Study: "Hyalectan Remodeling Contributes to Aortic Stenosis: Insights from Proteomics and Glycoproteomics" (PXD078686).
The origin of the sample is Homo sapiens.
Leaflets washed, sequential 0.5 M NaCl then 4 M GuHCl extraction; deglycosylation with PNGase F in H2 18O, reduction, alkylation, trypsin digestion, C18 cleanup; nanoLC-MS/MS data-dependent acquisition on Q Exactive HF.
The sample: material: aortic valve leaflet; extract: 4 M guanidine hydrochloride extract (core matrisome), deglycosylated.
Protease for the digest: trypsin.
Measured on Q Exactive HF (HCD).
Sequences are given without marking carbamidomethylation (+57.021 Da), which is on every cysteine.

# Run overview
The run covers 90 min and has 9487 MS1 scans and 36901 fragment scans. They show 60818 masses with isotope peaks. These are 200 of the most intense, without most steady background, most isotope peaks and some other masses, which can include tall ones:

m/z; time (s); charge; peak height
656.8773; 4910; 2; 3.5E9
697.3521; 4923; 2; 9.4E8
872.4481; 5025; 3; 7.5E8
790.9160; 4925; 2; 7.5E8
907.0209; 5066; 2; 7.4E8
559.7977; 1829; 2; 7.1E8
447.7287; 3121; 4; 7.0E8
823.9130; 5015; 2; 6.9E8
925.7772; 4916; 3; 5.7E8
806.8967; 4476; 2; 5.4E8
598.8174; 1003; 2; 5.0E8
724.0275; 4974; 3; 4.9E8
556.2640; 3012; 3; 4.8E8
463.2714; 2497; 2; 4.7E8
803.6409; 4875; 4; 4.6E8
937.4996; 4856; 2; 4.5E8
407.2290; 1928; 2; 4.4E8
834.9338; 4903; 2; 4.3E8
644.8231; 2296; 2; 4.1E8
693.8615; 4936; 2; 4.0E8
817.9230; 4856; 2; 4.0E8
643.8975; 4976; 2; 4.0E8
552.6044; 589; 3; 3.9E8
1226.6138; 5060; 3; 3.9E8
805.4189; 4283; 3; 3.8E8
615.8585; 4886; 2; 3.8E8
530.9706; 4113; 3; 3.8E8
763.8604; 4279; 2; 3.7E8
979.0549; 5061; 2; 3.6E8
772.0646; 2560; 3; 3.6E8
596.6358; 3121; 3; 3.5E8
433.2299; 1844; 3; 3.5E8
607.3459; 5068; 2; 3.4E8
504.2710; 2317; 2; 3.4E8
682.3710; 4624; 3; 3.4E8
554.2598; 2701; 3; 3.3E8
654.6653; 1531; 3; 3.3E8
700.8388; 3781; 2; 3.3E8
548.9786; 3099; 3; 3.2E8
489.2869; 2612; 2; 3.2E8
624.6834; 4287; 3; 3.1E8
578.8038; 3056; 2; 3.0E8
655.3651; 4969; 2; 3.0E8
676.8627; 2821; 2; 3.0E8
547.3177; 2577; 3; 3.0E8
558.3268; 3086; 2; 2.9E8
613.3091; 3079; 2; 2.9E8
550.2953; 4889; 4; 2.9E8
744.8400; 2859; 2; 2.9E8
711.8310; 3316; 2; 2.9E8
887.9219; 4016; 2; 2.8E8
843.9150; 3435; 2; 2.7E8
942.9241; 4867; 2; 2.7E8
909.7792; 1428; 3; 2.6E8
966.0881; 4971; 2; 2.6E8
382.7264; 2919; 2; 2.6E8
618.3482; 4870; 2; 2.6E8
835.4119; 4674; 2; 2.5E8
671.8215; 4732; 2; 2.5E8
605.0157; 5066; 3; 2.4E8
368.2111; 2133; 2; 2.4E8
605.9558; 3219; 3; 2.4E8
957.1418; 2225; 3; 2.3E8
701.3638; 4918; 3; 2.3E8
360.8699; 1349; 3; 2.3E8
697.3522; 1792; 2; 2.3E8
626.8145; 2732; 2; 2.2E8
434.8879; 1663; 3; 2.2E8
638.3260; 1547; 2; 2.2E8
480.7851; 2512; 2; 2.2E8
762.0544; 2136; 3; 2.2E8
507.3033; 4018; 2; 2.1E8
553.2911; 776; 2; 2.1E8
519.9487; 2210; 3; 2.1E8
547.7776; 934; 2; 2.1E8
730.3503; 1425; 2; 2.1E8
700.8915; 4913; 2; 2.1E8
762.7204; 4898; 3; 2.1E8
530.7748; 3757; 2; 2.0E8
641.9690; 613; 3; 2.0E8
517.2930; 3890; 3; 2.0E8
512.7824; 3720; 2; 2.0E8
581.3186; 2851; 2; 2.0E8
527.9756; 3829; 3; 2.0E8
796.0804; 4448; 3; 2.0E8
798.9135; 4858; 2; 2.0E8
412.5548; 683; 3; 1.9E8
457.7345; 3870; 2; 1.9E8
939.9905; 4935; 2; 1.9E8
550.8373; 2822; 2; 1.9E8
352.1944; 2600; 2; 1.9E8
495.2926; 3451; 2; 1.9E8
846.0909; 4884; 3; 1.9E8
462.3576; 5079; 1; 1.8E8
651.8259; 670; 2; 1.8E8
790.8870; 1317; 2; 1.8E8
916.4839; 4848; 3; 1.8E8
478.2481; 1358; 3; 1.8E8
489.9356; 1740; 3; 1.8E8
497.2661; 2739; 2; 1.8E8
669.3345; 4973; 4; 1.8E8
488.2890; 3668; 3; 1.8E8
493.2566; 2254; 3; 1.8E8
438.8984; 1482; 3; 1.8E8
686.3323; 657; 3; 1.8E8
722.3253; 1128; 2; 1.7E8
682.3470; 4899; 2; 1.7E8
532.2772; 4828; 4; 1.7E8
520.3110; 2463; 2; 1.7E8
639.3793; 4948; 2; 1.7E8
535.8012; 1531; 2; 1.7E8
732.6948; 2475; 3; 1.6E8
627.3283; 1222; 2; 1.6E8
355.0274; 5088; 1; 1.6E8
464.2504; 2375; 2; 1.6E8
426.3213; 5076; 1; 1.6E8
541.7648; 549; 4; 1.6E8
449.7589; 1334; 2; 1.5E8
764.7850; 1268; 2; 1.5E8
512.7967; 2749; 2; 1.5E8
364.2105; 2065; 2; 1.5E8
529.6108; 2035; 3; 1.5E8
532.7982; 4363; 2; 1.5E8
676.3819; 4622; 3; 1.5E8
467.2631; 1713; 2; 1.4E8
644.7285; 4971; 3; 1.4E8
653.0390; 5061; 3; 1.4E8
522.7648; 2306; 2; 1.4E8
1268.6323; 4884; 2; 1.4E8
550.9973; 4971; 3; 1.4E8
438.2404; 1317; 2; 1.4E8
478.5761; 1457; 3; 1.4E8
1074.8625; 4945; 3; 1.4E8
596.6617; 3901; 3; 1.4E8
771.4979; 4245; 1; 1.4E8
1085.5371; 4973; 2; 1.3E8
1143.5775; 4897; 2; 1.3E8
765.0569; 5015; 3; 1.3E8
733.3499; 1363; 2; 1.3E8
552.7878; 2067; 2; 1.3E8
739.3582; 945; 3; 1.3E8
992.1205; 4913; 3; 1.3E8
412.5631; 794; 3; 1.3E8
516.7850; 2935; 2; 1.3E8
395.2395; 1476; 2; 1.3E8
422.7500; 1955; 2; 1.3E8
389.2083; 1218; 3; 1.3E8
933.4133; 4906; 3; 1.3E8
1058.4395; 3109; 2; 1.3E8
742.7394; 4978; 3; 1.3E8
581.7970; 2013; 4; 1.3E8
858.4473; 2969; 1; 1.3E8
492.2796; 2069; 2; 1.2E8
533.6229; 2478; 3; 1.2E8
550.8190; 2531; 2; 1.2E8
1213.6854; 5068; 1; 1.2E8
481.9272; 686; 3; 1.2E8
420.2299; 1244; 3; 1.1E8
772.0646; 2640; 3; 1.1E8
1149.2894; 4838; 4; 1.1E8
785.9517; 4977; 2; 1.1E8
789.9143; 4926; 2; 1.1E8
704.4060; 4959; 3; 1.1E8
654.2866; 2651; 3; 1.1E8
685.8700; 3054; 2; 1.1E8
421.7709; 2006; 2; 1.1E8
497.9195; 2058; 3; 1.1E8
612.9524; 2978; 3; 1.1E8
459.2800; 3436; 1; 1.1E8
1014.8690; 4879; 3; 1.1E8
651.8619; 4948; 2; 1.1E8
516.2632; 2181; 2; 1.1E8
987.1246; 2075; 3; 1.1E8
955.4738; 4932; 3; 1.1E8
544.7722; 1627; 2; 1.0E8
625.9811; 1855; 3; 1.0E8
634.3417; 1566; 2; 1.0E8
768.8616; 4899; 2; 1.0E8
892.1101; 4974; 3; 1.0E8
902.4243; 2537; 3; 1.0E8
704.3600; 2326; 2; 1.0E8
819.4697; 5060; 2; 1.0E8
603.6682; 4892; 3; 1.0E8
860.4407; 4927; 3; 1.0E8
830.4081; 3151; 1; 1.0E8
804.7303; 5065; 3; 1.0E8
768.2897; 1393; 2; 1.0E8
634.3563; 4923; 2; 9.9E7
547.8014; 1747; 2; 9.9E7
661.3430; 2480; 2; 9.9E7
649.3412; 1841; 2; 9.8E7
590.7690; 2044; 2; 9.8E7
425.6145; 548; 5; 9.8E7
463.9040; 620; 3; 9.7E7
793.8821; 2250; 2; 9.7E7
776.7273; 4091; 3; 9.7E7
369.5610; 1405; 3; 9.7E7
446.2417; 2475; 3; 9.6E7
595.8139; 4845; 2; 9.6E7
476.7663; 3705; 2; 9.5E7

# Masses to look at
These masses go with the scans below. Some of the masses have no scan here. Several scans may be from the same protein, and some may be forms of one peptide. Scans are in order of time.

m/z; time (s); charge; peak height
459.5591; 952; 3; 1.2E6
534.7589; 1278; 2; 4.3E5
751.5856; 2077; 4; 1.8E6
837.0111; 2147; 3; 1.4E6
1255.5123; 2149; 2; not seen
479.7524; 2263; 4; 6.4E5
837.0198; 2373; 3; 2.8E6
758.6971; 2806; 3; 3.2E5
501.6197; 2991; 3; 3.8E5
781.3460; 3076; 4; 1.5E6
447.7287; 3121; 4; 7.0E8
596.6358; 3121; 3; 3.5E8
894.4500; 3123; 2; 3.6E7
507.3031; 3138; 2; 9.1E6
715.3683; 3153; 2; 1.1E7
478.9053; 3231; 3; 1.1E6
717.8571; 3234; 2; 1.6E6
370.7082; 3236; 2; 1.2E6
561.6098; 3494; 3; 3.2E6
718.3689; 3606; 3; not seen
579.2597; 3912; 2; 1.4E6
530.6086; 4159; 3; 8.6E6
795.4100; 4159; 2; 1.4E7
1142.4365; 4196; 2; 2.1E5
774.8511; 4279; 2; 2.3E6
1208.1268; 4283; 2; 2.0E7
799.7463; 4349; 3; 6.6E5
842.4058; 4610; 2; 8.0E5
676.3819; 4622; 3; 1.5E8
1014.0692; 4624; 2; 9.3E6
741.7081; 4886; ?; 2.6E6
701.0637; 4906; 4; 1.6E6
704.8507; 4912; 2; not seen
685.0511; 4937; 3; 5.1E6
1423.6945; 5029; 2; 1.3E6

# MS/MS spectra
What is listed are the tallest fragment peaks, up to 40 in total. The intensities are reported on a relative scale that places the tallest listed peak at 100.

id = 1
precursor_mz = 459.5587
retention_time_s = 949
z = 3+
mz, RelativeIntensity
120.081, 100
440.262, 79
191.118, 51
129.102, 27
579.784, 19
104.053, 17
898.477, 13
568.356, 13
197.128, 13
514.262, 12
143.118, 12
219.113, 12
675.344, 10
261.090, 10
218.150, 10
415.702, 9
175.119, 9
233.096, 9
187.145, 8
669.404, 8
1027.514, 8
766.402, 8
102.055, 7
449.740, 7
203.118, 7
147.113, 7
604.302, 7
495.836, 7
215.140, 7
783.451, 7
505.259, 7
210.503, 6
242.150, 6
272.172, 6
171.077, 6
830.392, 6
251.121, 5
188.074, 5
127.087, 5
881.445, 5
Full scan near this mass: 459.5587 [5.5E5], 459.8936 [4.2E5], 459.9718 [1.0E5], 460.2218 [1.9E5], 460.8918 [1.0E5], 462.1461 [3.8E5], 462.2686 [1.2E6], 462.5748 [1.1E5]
ID: AFMEDNTKPAPR 99%
Annotated peaks:
102.055 Imm-E
104.053 Imm-M
120.081 Imm-F
175.119 y1
191.118 a2
219.113 b2
233.096 int ME-CO
261.090 int ME
272.172 y2
440.262 y4
449.740 y8^2
505.259 y9-H2O^2
514.262 y9^2
568.356 y5
579.784 y10^2
669.404 y6
783.451 y7
881.445 y8-NH3
898.477 y8
1027.514 y9

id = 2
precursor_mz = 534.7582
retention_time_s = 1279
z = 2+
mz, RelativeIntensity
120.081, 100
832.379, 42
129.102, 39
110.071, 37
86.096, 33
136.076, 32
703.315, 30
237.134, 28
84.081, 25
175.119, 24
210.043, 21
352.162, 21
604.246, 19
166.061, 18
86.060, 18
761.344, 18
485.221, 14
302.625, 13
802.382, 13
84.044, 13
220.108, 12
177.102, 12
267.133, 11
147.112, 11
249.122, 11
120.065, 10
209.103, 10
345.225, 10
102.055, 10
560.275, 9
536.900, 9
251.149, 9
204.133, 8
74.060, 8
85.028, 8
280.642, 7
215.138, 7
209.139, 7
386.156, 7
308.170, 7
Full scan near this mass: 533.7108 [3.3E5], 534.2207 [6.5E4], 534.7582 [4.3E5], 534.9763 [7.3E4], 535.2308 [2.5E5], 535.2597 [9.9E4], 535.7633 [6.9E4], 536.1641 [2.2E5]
ID: VHAGEDDLGR 99%
Annotated peaks:
84.044 Imm-E-H2O
86.096 Imm-L/I
102.055 Imm-E
110.071 Imm-H
175.119 y1
209.139 a2
237.134 b2
308.170 b3
345.225 y3
485.221 y9^2
761.344 y7
832.379 y8

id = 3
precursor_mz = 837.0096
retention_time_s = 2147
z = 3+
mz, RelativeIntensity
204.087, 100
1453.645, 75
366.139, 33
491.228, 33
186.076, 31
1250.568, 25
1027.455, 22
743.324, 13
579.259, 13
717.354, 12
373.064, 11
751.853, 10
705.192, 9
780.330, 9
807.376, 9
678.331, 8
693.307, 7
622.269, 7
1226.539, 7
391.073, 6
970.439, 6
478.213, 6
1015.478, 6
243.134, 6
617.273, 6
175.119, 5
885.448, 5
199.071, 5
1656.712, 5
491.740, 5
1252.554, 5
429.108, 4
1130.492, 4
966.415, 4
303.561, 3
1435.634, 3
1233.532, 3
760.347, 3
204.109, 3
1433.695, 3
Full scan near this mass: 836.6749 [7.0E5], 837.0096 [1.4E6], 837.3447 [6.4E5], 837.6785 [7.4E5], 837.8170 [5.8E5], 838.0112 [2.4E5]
ID: LGN[Glycan:HexNAc3Hex4]WSAMPSCK picked at isotope +1 90%
Annotated peaks:
186.076 HexNAc-H2O
204.087 HexNAc
366.139 HexHexNAc
491.228 y4
622.269 y5
693.307 y6
743.324 b7-NH3
760.347 b7
780.330 y7
966.415 y8
1250.568 Y0
1453.645 Y1
1656.712 Y2

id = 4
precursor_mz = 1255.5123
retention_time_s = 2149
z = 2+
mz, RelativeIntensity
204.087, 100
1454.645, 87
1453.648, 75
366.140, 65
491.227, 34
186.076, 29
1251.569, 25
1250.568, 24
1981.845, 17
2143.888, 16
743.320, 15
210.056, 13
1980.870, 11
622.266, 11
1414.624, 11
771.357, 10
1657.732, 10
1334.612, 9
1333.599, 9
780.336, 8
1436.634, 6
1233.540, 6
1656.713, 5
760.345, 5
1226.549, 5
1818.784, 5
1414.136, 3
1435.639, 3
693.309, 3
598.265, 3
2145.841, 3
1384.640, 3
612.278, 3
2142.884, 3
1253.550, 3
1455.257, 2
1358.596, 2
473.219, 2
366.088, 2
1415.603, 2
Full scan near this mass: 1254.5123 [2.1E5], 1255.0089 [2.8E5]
ID: LGN[Glycan:HexNAc3Hex4]WSAMPSCK picked at isotope +2 90%
Annotated peaks:
186.076 HexNAc-H2O
204.087 HexNAc
366.140 HexHexNAc
473.219 y4-H2O
491.227 y4
612.278 b6-NH3
622.266 y5
693.309 y6
743.320 b7-NH3
760.345 b7
780.336 y7
1250.568 Y0
1251.569 Y0 M+1
1453.648 Y1
1454.645 Y1 M+1
1656.713 Y2
1818.784 Y3
2142.884 Y5
2143.888 Y5 M+1

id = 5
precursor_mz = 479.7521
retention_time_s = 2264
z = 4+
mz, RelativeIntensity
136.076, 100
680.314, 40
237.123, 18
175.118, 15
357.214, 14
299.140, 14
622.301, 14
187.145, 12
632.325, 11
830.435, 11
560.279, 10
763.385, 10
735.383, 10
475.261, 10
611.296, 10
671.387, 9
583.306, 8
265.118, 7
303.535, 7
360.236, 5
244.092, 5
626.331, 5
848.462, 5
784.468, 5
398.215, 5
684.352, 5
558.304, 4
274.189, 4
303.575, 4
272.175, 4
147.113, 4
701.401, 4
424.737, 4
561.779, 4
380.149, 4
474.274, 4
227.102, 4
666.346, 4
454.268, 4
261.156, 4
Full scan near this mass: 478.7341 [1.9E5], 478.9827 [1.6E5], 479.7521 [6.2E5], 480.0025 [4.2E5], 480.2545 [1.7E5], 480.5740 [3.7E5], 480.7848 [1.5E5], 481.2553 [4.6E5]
ID: KDLPETLNELHLDHNK 99%
Annotated peaks:
147.113 y1
227.102 b2-NH3
261.156 y2
357.214 b3
398.215 y3
454.268 b4
558.304 y14^3
560.279 y9^2
583.306 b5
626.331 y5
666.346 b6-H2O
684.352 b6
763.385 y6

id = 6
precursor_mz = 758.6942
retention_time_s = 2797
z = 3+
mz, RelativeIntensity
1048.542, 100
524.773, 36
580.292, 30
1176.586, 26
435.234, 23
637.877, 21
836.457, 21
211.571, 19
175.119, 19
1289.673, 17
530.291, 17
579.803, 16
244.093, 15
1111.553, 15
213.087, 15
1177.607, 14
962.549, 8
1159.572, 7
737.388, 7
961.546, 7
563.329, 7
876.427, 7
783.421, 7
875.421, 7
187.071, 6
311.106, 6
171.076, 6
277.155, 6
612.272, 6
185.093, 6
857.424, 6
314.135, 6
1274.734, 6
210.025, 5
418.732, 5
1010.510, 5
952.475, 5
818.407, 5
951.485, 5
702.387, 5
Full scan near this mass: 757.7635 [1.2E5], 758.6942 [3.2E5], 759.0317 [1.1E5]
ID: GGETSEM[Oxidation]YLIQPDSSVKPYR picked at isotope +1 85%
Annotated peaks:
175.119 y1
185.093 int PD-CO
187.071 int GE
213.087 int PD
244.093 b3
277.155 int YL
311.106 int M[Oxidation]Y
418.732 y7^2
435.234 y3
524.773 y9^2
563.329 y4
579.803 y10-H2O^2
580.292 y10-NH3^2
783.421 y13^2
836.457 y7
951.485 y8
1048.542 y9
1159.572 y10-NH3
1176.586 y10
1289.673 y11

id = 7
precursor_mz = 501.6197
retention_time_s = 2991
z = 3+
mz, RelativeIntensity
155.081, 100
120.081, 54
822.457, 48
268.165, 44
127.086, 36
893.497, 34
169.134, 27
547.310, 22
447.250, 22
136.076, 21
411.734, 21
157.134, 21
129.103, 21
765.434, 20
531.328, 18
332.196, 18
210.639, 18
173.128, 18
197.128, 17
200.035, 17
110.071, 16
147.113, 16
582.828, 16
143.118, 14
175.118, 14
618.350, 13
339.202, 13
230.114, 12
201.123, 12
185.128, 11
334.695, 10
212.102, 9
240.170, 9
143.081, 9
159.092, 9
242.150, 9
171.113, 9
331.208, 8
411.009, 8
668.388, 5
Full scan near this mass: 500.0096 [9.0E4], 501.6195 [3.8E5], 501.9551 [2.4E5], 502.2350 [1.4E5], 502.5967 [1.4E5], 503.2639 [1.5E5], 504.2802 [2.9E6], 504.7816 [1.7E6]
ID: [Delta:H(2)C(2)]-AGLAASLAGPHSIVGR 90%
Annotated peaks:
110.071 Imm-H
127.086 a2
143.081 int AA
143.118 int GL-CO
155.081 b2
157.134 int LA-CO
171.113 int GL
173.128 int SL-CO
175.118 y1
185.128 int LA
201.123 int SL
212.102 int AAS-H2O
230.114 int AAS
240.170 a3
242.150 int GLA
268.165 b3
331.208 y3
334.695 y6^2
339.202 b4
411.734 y8^2
447.250 y9^2
531.328 y5
547.310 y11^2
582.828 y12^2
618.350 y13^2
668.388 y6
765.434 y7
822.457 y8
893.497 y9

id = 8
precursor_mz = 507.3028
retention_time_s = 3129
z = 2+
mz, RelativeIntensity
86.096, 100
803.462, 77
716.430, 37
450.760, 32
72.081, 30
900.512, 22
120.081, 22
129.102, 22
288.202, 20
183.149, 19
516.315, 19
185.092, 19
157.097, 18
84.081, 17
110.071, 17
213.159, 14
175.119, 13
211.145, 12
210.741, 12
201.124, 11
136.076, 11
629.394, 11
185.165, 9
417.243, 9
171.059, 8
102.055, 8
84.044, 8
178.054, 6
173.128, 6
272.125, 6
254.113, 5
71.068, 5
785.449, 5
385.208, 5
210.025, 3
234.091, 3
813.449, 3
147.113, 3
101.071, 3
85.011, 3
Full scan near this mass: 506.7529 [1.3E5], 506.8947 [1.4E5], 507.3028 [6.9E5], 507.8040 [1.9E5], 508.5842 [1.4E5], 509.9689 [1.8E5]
ID: LPSSLVELR 99%
Annotated peaks:
72.081 Imm-V
84.044 Imm-E-H2O
86.096 Imm-L/I
102.055 Imm-E
157.097 int PS-CO
173.128 int SL-CO
175.119 y1
183.149 a2
185.092 int PS
185.165 int LV-CO
201.124 int SL
211.145 b2
213.159 int LV
254.113 int PSS-H2O
272.125 int PSS
288.202 y2
385.208 b4
417.243 y3
450.760 y8^2
516.315 y4
629.394 y5
716.430 y6
785.449 y7-H2O
803.462 y7
900.512 y8

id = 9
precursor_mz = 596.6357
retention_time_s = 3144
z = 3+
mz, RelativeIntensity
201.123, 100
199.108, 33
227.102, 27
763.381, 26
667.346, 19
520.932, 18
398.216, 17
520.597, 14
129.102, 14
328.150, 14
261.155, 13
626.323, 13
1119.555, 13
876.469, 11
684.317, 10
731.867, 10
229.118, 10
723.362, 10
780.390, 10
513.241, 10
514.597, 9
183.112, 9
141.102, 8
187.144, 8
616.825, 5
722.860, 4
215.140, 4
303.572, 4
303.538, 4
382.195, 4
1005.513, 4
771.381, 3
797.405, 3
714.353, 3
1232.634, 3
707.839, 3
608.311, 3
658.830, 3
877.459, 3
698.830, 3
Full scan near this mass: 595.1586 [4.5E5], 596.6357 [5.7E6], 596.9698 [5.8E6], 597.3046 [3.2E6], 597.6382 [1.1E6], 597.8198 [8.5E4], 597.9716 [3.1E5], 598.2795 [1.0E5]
Against scan 5, this peptide measures about 128.09 Da lighter. The peaks in common include that scan's y2, y3, y5 and y6. Shifted by that mass: that scan's b3 to 229.118 (b2 here).
ID: DLPETLNELHLDHNK 99%
Annotated peaks:
129.102 y1-H2O
187.144 int TL-CO
199.108 int PE-CO
201.123 a2
215.140 int TL
227.102 int PE
229.118 b2
261.155 y2
328.150 int PET
382.195 y6^2
398.216 y3
513.241 y4
520.597 y13^3
520.932 y13^3 M+1
608.311 y5-H2O
616.825 y10^2
626.323 y5
658.830 y11-NH3^2
667.346 y11^2
684.317 int PETLNE
722.860 y12-H2O^2
723.362 y12-NH3^2
731.867 y12^2
763.381 y6
771.381 y13-H2O^2
780.390 y13^2
876.469 y7
1005.513 y8
1119.555 y9
1232.634 y10

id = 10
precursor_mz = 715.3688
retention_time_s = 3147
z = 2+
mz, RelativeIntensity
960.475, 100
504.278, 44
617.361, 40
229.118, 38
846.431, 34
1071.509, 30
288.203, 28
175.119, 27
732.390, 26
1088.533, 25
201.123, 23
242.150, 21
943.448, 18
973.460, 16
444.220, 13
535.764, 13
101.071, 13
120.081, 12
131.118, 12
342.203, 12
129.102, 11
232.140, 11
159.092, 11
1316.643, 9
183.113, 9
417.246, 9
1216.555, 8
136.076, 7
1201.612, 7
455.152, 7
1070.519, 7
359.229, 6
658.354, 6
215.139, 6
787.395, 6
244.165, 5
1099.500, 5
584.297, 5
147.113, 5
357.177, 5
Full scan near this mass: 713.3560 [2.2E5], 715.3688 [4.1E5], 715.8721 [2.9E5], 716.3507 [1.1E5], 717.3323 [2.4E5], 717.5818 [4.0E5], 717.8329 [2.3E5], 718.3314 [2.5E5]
ID: LDLQNNDISELR 99%
Annotated peaks:
101.071 Imm-Q
175.119 y1
201.123 a2
229.118 b2
242.150 int LQ
288.203 y2
342.203 b3
357.177 int DLQ
417.246 y3
504.278 y4
535.764 y9-H2O^2
617.361 y5
732.390 y6
846.431 y7
943.448 y8-NH3
960.475 y8
1070.519 y9-H2O
1071.509 y9-NH3
1088.533 y9
1201.612 y10
1316.643 y11

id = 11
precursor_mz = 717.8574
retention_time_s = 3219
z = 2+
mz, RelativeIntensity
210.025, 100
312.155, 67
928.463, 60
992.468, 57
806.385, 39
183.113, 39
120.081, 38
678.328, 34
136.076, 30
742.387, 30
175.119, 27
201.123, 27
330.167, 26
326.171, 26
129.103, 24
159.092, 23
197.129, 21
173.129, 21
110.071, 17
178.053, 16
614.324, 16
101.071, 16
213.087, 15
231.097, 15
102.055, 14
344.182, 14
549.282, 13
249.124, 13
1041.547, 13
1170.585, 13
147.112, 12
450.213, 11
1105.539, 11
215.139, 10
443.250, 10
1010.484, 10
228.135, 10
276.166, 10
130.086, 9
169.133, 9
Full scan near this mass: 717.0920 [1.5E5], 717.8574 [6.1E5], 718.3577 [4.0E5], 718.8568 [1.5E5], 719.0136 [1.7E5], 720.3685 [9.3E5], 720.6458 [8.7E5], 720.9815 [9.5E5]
ID: VTEIWQEVM[Oxidation]QR 99%
Annotated peaks:
101.071 Imm-Q
102.055 Imm-E
159.092 Imm-W
173.129 a2
175.119 y1
183.113 b2-H2O
201.123 b2
213.087 int TE-H2O
231.097 int TE
312.155 b3-H2O
326.171 int TEI-H2O
330.167 b3
344.182 int TEI
443.250 b4
450.213 y3
549.282 y4
614.324 y5-CH4SO
678.328 y5
742.387 y6-CH4SO
806.385 y6
928.463 y7-CH4SO
992.468 y7
1041.547 y8-CH4SO
1105.539 y8
1170.585 y9-CH4SO

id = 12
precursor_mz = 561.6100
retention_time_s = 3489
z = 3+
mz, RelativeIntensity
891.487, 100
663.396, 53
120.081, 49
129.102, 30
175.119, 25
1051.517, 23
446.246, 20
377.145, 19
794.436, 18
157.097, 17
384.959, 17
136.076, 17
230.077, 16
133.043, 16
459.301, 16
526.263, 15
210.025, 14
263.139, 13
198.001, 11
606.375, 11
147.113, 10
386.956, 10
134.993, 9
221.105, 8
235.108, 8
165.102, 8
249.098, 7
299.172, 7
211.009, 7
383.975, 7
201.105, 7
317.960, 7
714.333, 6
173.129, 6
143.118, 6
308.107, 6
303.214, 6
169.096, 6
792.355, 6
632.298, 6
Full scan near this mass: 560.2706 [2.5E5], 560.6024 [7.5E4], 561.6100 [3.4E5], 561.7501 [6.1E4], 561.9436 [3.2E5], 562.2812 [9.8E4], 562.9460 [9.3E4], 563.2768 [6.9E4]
ID: VGVNDFCPMGFGVKR 99%
Annotated peaks:
120.081 Imm-F
129.102 a2
133.043 Imm-C(cam)
157.097 b2
175.119 y1
230.077 int ND
303.214 y2
308.107 int FC
377.145 int NDF
446.246 y8^2
459.301 y4
526.263 y9^2
606.375 y5
632.298 b6
663.396 y6
714.333 y12^2
794.436 y7
891.487 y8
1051.517 y9

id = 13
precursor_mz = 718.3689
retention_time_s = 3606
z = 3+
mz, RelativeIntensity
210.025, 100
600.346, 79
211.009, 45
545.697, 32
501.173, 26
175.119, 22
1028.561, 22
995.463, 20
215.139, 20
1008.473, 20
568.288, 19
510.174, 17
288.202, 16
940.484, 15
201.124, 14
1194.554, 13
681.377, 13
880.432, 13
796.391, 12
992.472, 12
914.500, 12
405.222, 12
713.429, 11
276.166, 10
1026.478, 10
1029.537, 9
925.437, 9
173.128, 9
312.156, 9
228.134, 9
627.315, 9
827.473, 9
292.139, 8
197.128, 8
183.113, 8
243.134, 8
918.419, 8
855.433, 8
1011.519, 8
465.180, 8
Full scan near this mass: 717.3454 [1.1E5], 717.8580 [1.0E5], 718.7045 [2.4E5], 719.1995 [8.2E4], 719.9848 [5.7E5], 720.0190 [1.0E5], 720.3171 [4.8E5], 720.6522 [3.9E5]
ID: [Delta:H(2)C(2)]-HQLYIDETVNSNIPTNLR 85%
Annotated peaks:
175.119 y1
288.202 y2
292.139 b2
405.222 b3
568.288 b4
600.346 y5
681.377 b5
713.429 y6
796.391 b6
827.473 y7
914.500 y8
925.437 b7
1008.473 b8-H2O
1011.519 y9-NH3
1026.478 b8
1028.561 y9

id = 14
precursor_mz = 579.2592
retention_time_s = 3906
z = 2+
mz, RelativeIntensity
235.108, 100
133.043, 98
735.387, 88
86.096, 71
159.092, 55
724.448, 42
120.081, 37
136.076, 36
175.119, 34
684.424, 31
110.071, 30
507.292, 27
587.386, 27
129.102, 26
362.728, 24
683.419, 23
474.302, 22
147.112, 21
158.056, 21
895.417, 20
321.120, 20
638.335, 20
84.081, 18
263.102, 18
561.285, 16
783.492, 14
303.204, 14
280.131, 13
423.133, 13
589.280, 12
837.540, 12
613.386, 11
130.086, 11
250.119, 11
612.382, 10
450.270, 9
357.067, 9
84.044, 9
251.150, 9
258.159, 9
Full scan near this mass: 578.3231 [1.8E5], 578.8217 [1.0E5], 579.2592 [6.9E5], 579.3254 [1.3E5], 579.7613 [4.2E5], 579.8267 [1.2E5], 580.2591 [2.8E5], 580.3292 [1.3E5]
ID: DFCPMGFGVK 99%
Annotated peaks:
84.081 Imm-K-NH3
120.081 Imm-F
129.102 y1-H2O
130.086 y1-NH3
133.043 Imm-C(cam)
147.112 y1
235.108 a2
263.102 b2
303.204 y3
423.133 b3
450.270 y4
507.292 y5
589.280 int PMGFGV
638.335 y6
735.387 y7
895.417 y8

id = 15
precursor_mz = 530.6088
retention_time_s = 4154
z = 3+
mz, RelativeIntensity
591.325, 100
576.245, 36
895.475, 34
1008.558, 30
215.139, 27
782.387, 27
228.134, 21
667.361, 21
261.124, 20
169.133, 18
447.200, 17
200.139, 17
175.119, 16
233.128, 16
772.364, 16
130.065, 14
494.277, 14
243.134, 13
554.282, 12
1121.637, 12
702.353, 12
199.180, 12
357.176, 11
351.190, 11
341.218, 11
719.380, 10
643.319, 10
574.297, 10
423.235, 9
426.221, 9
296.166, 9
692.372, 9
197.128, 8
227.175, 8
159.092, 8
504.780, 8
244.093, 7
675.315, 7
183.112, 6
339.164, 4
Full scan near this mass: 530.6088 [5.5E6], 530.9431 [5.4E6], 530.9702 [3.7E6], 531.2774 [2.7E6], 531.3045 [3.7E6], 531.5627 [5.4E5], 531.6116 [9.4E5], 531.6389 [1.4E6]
ID: PVPYWEVQPATFR 99%
Annotated peaks:
159.092 Imm-W
169.133 a2
175.119 y1
197.128 b2
296.166 y5^2
339.164 int EVQ-H2O
351.190 y6-H2O^2
357.176 int EVQ
423.235 y3
447.200 int PYW
494.277 y4
574.297 y5-NH3
576.245 int PYWE
591.325 y5
643.319 b5
675.315 int PYWEV
702.353 y6-NH3
719.380 y6
772.364 b6

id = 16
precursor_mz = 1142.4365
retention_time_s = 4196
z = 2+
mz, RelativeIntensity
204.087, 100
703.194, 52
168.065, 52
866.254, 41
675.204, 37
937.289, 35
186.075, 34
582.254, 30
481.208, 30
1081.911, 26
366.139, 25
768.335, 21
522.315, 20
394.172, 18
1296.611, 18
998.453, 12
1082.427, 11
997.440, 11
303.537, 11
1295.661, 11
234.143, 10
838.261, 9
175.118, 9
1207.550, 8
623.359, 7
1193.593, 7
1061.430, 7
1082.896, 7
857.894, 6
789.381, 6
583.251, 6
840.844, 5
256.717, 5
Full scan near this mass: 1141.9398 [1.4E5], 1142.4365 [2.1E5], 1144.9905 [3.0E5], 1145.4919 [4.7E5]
ID: no confident match

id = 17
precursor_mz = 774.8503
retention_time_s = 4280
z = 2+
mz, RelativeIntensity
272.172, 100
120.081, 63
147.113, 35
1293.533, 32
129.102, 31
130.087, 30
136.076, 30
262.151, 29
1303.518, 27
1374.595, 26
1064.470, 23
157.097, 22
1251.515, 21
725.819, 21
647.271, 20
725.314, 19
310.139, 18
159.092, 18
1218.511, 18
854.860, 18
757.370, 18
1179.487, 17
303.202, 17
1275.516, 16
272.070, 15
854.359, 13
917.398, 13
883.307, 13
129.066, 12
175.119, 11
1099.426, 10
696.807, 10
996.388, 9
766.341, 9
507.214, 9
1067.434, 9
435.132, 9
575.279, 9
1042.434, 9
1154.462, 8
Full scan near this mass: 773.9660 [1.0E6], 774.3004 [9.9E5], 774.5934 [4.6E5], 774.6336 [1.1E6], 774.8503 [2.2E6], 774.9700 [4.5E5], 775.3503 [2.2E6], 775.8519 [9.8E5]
ID: unknown

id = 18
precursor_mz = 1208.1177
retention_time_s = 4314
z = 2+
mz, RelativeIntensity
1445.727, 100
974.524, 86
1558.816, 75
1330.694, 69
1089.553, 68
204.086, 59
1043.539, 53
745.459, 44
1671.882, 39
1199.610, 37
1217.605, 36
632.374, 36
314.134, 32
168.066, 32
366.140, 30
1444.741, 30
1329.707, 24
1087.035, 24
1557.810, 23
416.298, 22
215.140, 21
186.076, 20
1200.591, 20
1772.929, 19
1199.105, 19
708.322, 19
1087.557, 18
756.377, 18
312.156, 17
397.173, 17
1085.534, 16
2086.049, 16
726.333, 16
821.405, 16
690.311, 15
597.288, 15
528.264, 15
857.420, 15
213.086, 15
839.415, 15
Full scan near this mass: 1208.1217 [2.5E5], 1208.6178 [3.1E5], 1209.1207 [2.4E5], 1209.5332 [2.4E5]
ID: EISPDTTLLDLQN[Deamidated]NDISELRK 98%
Annotated peaks:
213.086 int PD
215.140 a2
312.156 b3-H2O
314.134 int PDT
416.298 y3
528.264 int PDTTL
632.374 y5
726.333 b7-H2O
745.459 y6
839.415 b8-H2O
857.420 b8
974.524 y8
1043.539 y18^2
1085.534 b10
1087.035 y19^2
1089.553 y9
1199.105 precursor-H2O^2
1199.610 precursor-NH3^2
1200.591 y10-NH3
1217.605 y10
1330.694 y11
1445.727 y12
1558.816 y13
1671.882 y14
1772.929 y15
2086.049 y18

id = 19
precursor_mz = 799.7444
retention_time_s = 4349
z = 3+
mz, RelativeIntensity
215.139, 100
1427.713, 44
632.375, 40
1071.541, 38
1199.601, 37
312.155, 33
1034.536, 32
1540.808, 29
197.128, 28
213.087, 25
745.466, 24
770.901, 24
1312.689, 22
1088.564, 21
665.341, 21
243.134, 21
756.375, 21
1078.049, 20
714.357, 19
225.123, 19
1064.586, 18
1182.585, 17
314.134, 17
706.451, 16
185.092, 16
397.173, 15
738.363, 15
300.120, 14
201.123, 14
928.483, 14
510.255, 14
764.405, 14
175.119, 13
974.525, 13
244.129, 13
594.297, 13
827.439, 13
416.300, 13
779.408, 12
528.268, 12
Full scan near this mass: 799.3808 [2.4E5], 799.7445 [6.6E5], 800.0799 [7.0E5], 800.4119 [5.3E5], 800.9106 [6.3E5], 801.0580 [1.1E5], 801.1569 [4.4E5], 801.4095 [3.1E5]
ID: no peptide assigned

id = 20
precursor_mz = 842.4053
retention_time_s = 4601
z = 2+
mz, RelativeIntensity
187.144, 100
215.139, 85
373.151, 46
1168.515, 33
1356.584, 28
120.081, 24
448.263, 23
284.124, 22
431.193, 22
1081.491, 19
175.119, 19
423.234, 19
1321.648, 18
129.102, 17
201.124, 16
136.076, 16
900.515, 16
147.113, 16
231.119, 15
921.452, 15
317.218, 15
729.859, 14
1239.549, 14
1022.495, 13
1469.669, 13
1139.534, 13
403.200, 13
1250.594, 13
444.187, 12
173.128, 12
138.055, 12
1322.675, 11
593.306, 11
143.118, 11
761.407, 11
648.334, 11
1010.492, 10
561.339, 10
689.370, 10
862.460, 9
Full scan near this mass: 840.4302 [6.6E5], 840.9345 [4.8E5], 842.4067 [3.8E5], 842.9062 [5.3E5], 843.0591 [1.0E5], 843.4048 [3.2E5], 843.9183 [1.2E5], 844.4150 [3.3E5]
ID: TLLN[Deamidated]ASCDNMLMGIK picked at isotope +2 90%
Annotated peaks:
129.102 y1-H2O
147.113 y1
187.144 a2
215.139 b2
317.218 y3
448.263 y4
561.339 y5
921.452 y8
1081.491 y9
1168.515 y10
1239.549 y11

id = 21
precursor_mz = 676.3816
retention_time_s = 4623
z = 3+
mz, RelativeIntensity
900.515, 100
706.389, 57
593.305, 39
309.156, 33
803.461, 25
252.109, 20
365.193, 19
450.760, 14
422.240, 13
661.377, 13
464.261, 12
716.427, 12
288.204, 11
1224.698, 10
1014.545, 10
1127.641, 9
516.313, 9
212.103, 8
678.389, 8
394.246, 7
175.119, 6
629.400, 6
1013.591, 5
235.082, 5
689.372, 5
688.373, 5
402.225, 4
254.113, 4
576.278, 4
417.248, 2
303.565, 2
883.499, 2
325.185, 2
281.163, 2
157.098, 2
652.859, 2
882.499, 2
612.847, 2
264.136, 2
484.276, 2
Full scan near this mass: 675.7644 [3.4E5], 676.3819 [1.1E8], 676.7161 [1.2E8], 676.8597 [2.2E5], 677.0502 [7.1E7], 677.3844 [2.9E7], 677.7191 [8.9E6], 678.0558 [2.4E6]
Relative to scan 8, this peptide measures about 1013.53 Da heavier. Recurring here: scan 8's y2, y3, y4, y5, y6, y7, y8 and y8^2.
ID: NHLVEIPPNLPSSLVELR 99%
Annotated peaks:
175.119 y1
212.103 int PN
235.082 b2-NH3
252.109 b2
288.204 y2
309.156 int PPN
325.185 int PNL
365.193 b3
402.225 b7^2
417.248 y3
422.240 int IPPN
450.760 y8^2
464.261 b4
484.276 int PSSLV
516.313 y4
576.278 b5-NH3
593.305 b5
612.847 b11^2
629.400 y5
652.859 y12-NH3^2
661.377 y12^2
678.389 a6
688.373 b6-H2O
689.372 b6-NH3
706.389 b6
716.427 y6
803.461 y7
883.499 y8-NH3
900.515 y8
1013.591 y9
1014.545 b9

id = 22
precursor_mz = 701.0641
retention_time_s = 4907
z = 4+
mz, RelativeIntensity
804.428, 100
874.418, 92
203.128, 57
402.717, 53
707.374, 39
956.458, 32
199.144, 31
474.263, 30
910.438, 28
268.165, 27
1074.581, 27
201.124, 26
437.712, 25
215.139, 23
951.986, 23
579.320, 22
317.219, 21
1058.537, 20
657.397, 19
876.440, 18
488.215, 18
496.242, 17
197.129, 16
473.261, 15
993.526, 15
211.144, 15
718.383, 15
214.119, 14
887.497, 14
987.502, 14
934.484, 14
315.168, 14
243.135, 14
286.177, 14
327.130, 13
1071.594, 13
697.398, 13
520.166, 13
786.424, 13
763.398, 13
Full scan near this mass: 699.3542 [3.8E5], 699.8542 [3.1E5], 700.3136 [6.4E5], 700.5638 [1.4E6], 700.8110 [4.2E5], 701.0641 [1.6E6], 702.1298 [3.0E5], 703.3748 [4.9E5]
ID: NMNCIEMGGNPLENSGFEPGAFDGLK picked at isotope +3 60%
Annotated peaks:
317.219 y3
402.717 y8^2
488.215 int PGAFD
520.166 b4
579.320 y5
707.374 y7
786.424 y8-H2O
804.428 y8

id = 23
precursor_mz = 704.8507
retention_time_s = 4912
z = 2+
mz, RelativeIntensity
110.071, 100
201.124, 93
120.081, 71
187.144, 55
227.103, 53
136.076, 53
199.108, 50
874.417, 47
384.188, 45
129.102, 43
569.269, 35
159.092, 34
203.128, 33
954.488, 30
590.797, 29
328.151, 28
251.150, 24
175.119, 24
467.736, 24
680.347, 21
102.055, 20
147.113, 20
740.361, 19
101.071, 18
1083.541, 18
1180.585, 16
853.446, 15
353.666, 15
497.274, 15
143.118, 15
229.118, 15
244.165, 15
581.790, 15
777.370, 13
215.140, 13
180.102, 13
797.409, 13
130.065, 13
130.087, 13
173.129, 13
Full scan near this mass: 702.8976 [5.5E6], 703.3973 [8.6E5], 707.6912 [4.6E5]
Relative to scan 9, the neutral mass is about 379.20 Da lighter. Shared peaks include that scan's b2. Moved by the same mass, divided by the ion's charge: scan 9's y6 to 384.188 (y3 here), y7 to 497.274 (y4 here), y9 to 740.361 (y6 here), y10 to 853.446 (y7 here), y13^2 to 590.797 (y10^2 here).
ID: DLPETLNELHLD 99%
Annotated peaks:
102.055 Imm-E
110.071 Imm-H
201.124 a2
229.118 b2
328.151 int PET
384.188 y3
497.274 y4
581.790 b10^2
590.797 y10^2
740.361 y6
853.446 y7
954.488 y8
1083.541 y9
1180.585 y10

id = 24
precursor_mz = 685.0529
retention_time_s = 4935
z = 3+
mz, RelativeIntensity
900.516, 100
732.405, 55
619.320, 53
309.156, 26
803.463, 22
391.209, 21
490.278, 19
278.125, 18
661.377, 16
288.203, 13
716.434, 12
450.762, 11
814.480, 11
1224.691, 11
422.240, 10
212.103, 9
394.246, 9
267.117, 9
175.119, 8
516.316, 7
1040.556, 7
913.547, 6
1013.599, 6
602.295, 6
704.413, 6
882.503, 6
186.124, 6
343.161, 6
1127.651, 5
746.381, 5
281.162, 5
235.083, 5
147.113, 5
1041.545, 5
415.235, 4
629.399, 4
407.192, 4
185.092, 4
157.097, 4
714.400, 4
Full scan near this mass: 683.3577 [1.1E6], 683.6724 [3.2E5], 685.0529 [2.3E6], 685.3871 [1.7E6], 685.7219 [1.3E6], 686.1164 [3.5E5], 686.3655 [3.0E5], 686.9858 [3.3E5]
Compared with scan 21, this peptide measures about 26.01 Da heavier. Recurring here: that scan's y4, y5, y6, y7, y8, y8^2, y9 and y12^2. Moved by the same mass: scan 21's b2 to 278.125, b3 to 391.209, b4 to 490.278, b5 to 619.320, b6 to 732.405.
ID: [Delta:H(2)C(2)]-NHLVEIPPNLPSSLVELR 90%
Annotated peaks:
157.097 int PS-CO
175.119 y1
185.092 int PS
212.103 int PN
278.125 b2
288.203 y2
309.156 int PPN
391.209 b3
415.235 b7^2
422.240 int IPPN
450.762 y8^2
490.278 b4
516.316 y4
602.295 b5-NH3
619.320 b5
629.399 y5
661.377 y12^2
704.413 a6
714.400 b6-H2O
716.434 y6
732.405 b6
803.463 y7
882.503 y8-H2O
900.516 y8
1013.599 y9
1040.556 b9
1127.651 y10
1224.691 y11

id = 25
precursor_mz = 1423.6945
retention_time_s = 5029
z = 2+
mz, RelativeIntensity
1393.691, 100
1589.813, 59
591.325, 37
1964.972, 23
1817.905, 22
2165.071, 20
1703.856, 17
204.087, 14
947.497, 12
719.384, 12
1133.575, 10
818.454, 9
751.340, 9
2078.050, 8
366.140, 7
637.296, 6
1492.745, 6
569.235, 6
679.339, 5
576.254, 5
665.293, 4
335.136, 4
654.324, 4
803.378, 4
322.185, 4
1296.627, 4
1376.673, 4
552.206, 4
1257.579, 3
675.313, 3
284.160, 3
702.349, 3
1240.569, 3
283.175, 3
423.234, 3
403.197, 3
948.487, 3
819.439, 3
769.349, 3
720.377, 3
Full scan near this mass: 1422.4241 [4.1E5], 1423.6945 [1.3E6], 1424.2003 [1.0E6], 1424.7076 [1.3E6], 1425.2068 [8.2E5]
Compared with scan 15, the neutral mass is about 1256.57 Da heavier. Shared peaks include that scan's y3, y5 and y6.
ID: AYYNGISLFNNPVPYWEVQPATFR 99%
Annotated peaks:
322.185 y2
335.136 int YNG
423.234 y3
552.206 b5-NH3
569.235 b5
591.325 y5
665.293 b6-NH3
675.313 int PYWEV
702.349 y6-NH3
719.384 y6
751.340 b7-H2O
769.349 b7
803.378 int PYWEVQ
818.454 y7
947.497 y8
1133.575 y9
1240.569 b11-NH3
1257.579 b11
1296.627 y10
1376.673 y11-NH3
1393.691 y11
1492.745 y12
1589.813 y13
1703.856 y14
1817.905 y15
1964.972 y16
2078.050 y17
2165.071 y18

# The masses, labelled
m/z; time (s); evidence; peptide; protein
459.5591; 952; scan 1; AFMEDNTKPAPR; OLFML1
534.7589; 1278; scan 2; VHAGEDDLGR; SOD3
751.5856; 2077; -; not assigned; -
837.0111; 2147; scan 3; LGN[Glycan:HexNAc3Hex4]WSAMPSCK picked at isotope +1; APOH
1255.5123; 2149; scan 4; LGN[Glycan:HexNAc3Hex4]WSAMPSCK picked at isotope +2; APOH
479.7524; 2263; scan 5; KDLPETLNELHLDHNK; BGN
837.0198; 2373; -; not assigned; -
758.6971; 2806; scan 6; GGETSEM[Oxidation]YLIQPDSSVKPYR picked at isotope +1; FGB
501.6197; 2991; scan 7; [Delta:H(2)C(2)]-AGLAASLAGPHSIVGR; SOD3
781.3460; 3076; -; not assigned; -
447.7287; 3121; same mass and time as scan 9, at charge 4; DLPETLNELHLDHNK; BGN
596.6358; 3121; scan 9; DLPETLNELHLDHNK; BGN
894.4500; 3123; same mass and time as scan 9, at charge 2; DLPETLNELHLDHNK; BGN
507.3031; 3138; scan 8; LPSSLVELR; BGN
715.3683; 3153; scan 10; LDLQNNDISELR; BGN
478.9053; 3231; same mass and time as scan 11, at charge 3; VTEIWQEVM[Oxidation]QR; SOD3
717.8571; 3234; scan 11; VTEIWQEVM[Oxidation]QR; SOD3
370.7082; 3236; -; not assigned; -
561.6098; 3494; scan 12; VGVNDFCPMGFGVKR; BGN
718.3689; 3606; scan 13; [Delta:H(2)C(2)]-HQLYIDETVNSNIPTNLR; FGB
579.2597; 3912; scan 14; DFCPMGFGVK; BGN
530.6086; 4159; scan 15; PVPYWEVQPATFR; BGN
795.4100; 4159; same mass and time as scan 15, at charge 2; PVPYWEVQPATFR; BGN
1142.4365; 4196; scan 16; not assigned; -
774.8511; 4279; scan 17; not assigned; -
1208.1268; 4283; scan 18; EISPDTTLLDLQN[Deamidated]NDISELRK; BGN
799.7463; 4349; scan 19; not assigned; -
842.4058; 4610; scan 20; TLLN[Deamidated]ASCDNMLMGIK picked at isotope +2; OLFML1
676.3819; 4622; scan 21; NHLVEIPPNLPSSLVELR; BGN
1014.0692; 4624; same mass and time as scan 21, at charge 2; NHLVEIPPNLPSSLVELR; BGN
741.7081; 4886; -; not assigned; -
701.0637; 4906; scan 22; NMNCIEMGGNPLENSGFEPGAFDGLK picked at isotope +3 (uncertain); BGN, if the peptide is right
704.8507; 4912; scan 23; DLPETLNELHLD; BGN
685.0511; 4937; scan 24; [Delta:H(2)C(2)]-NHLVEIPPNLPSSLVELR; BGN
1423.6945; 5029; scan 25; AYYNGISLFNNPVPYWEVQPATFR; BGN

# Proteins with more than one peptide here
- Scans 1 and 20: 2 peptides of Olfactomedin-like protein 1 (OLFML1, Q6UWY5). These scans cover residues 135-149 and 194-205 of its 402 residues.
- Scans 2, 7 and 11: 3 peptides of Extracellular superoxide dismutase [Cu-Zn] (SOD3, P08294). These scans cover residues 42-52, 161-176 and 180-189 of its 240 residues.
- Scans 5, 8, 9, 10, 12, 14, 15, 18, 21, 23, 24 and 25: 11 peptides of Biglycan (BGN, P21810). These scans cover residues 87-107, 148-165, 225-240 and 315-353 of its 368 residues. Scan 22 may belong here too.
- Scans 6 and 13: 2 peptides of Fibrinogen beta chain (FGB, P02675). These scans cover residues 179-196 and 248-267 of its 491 residues.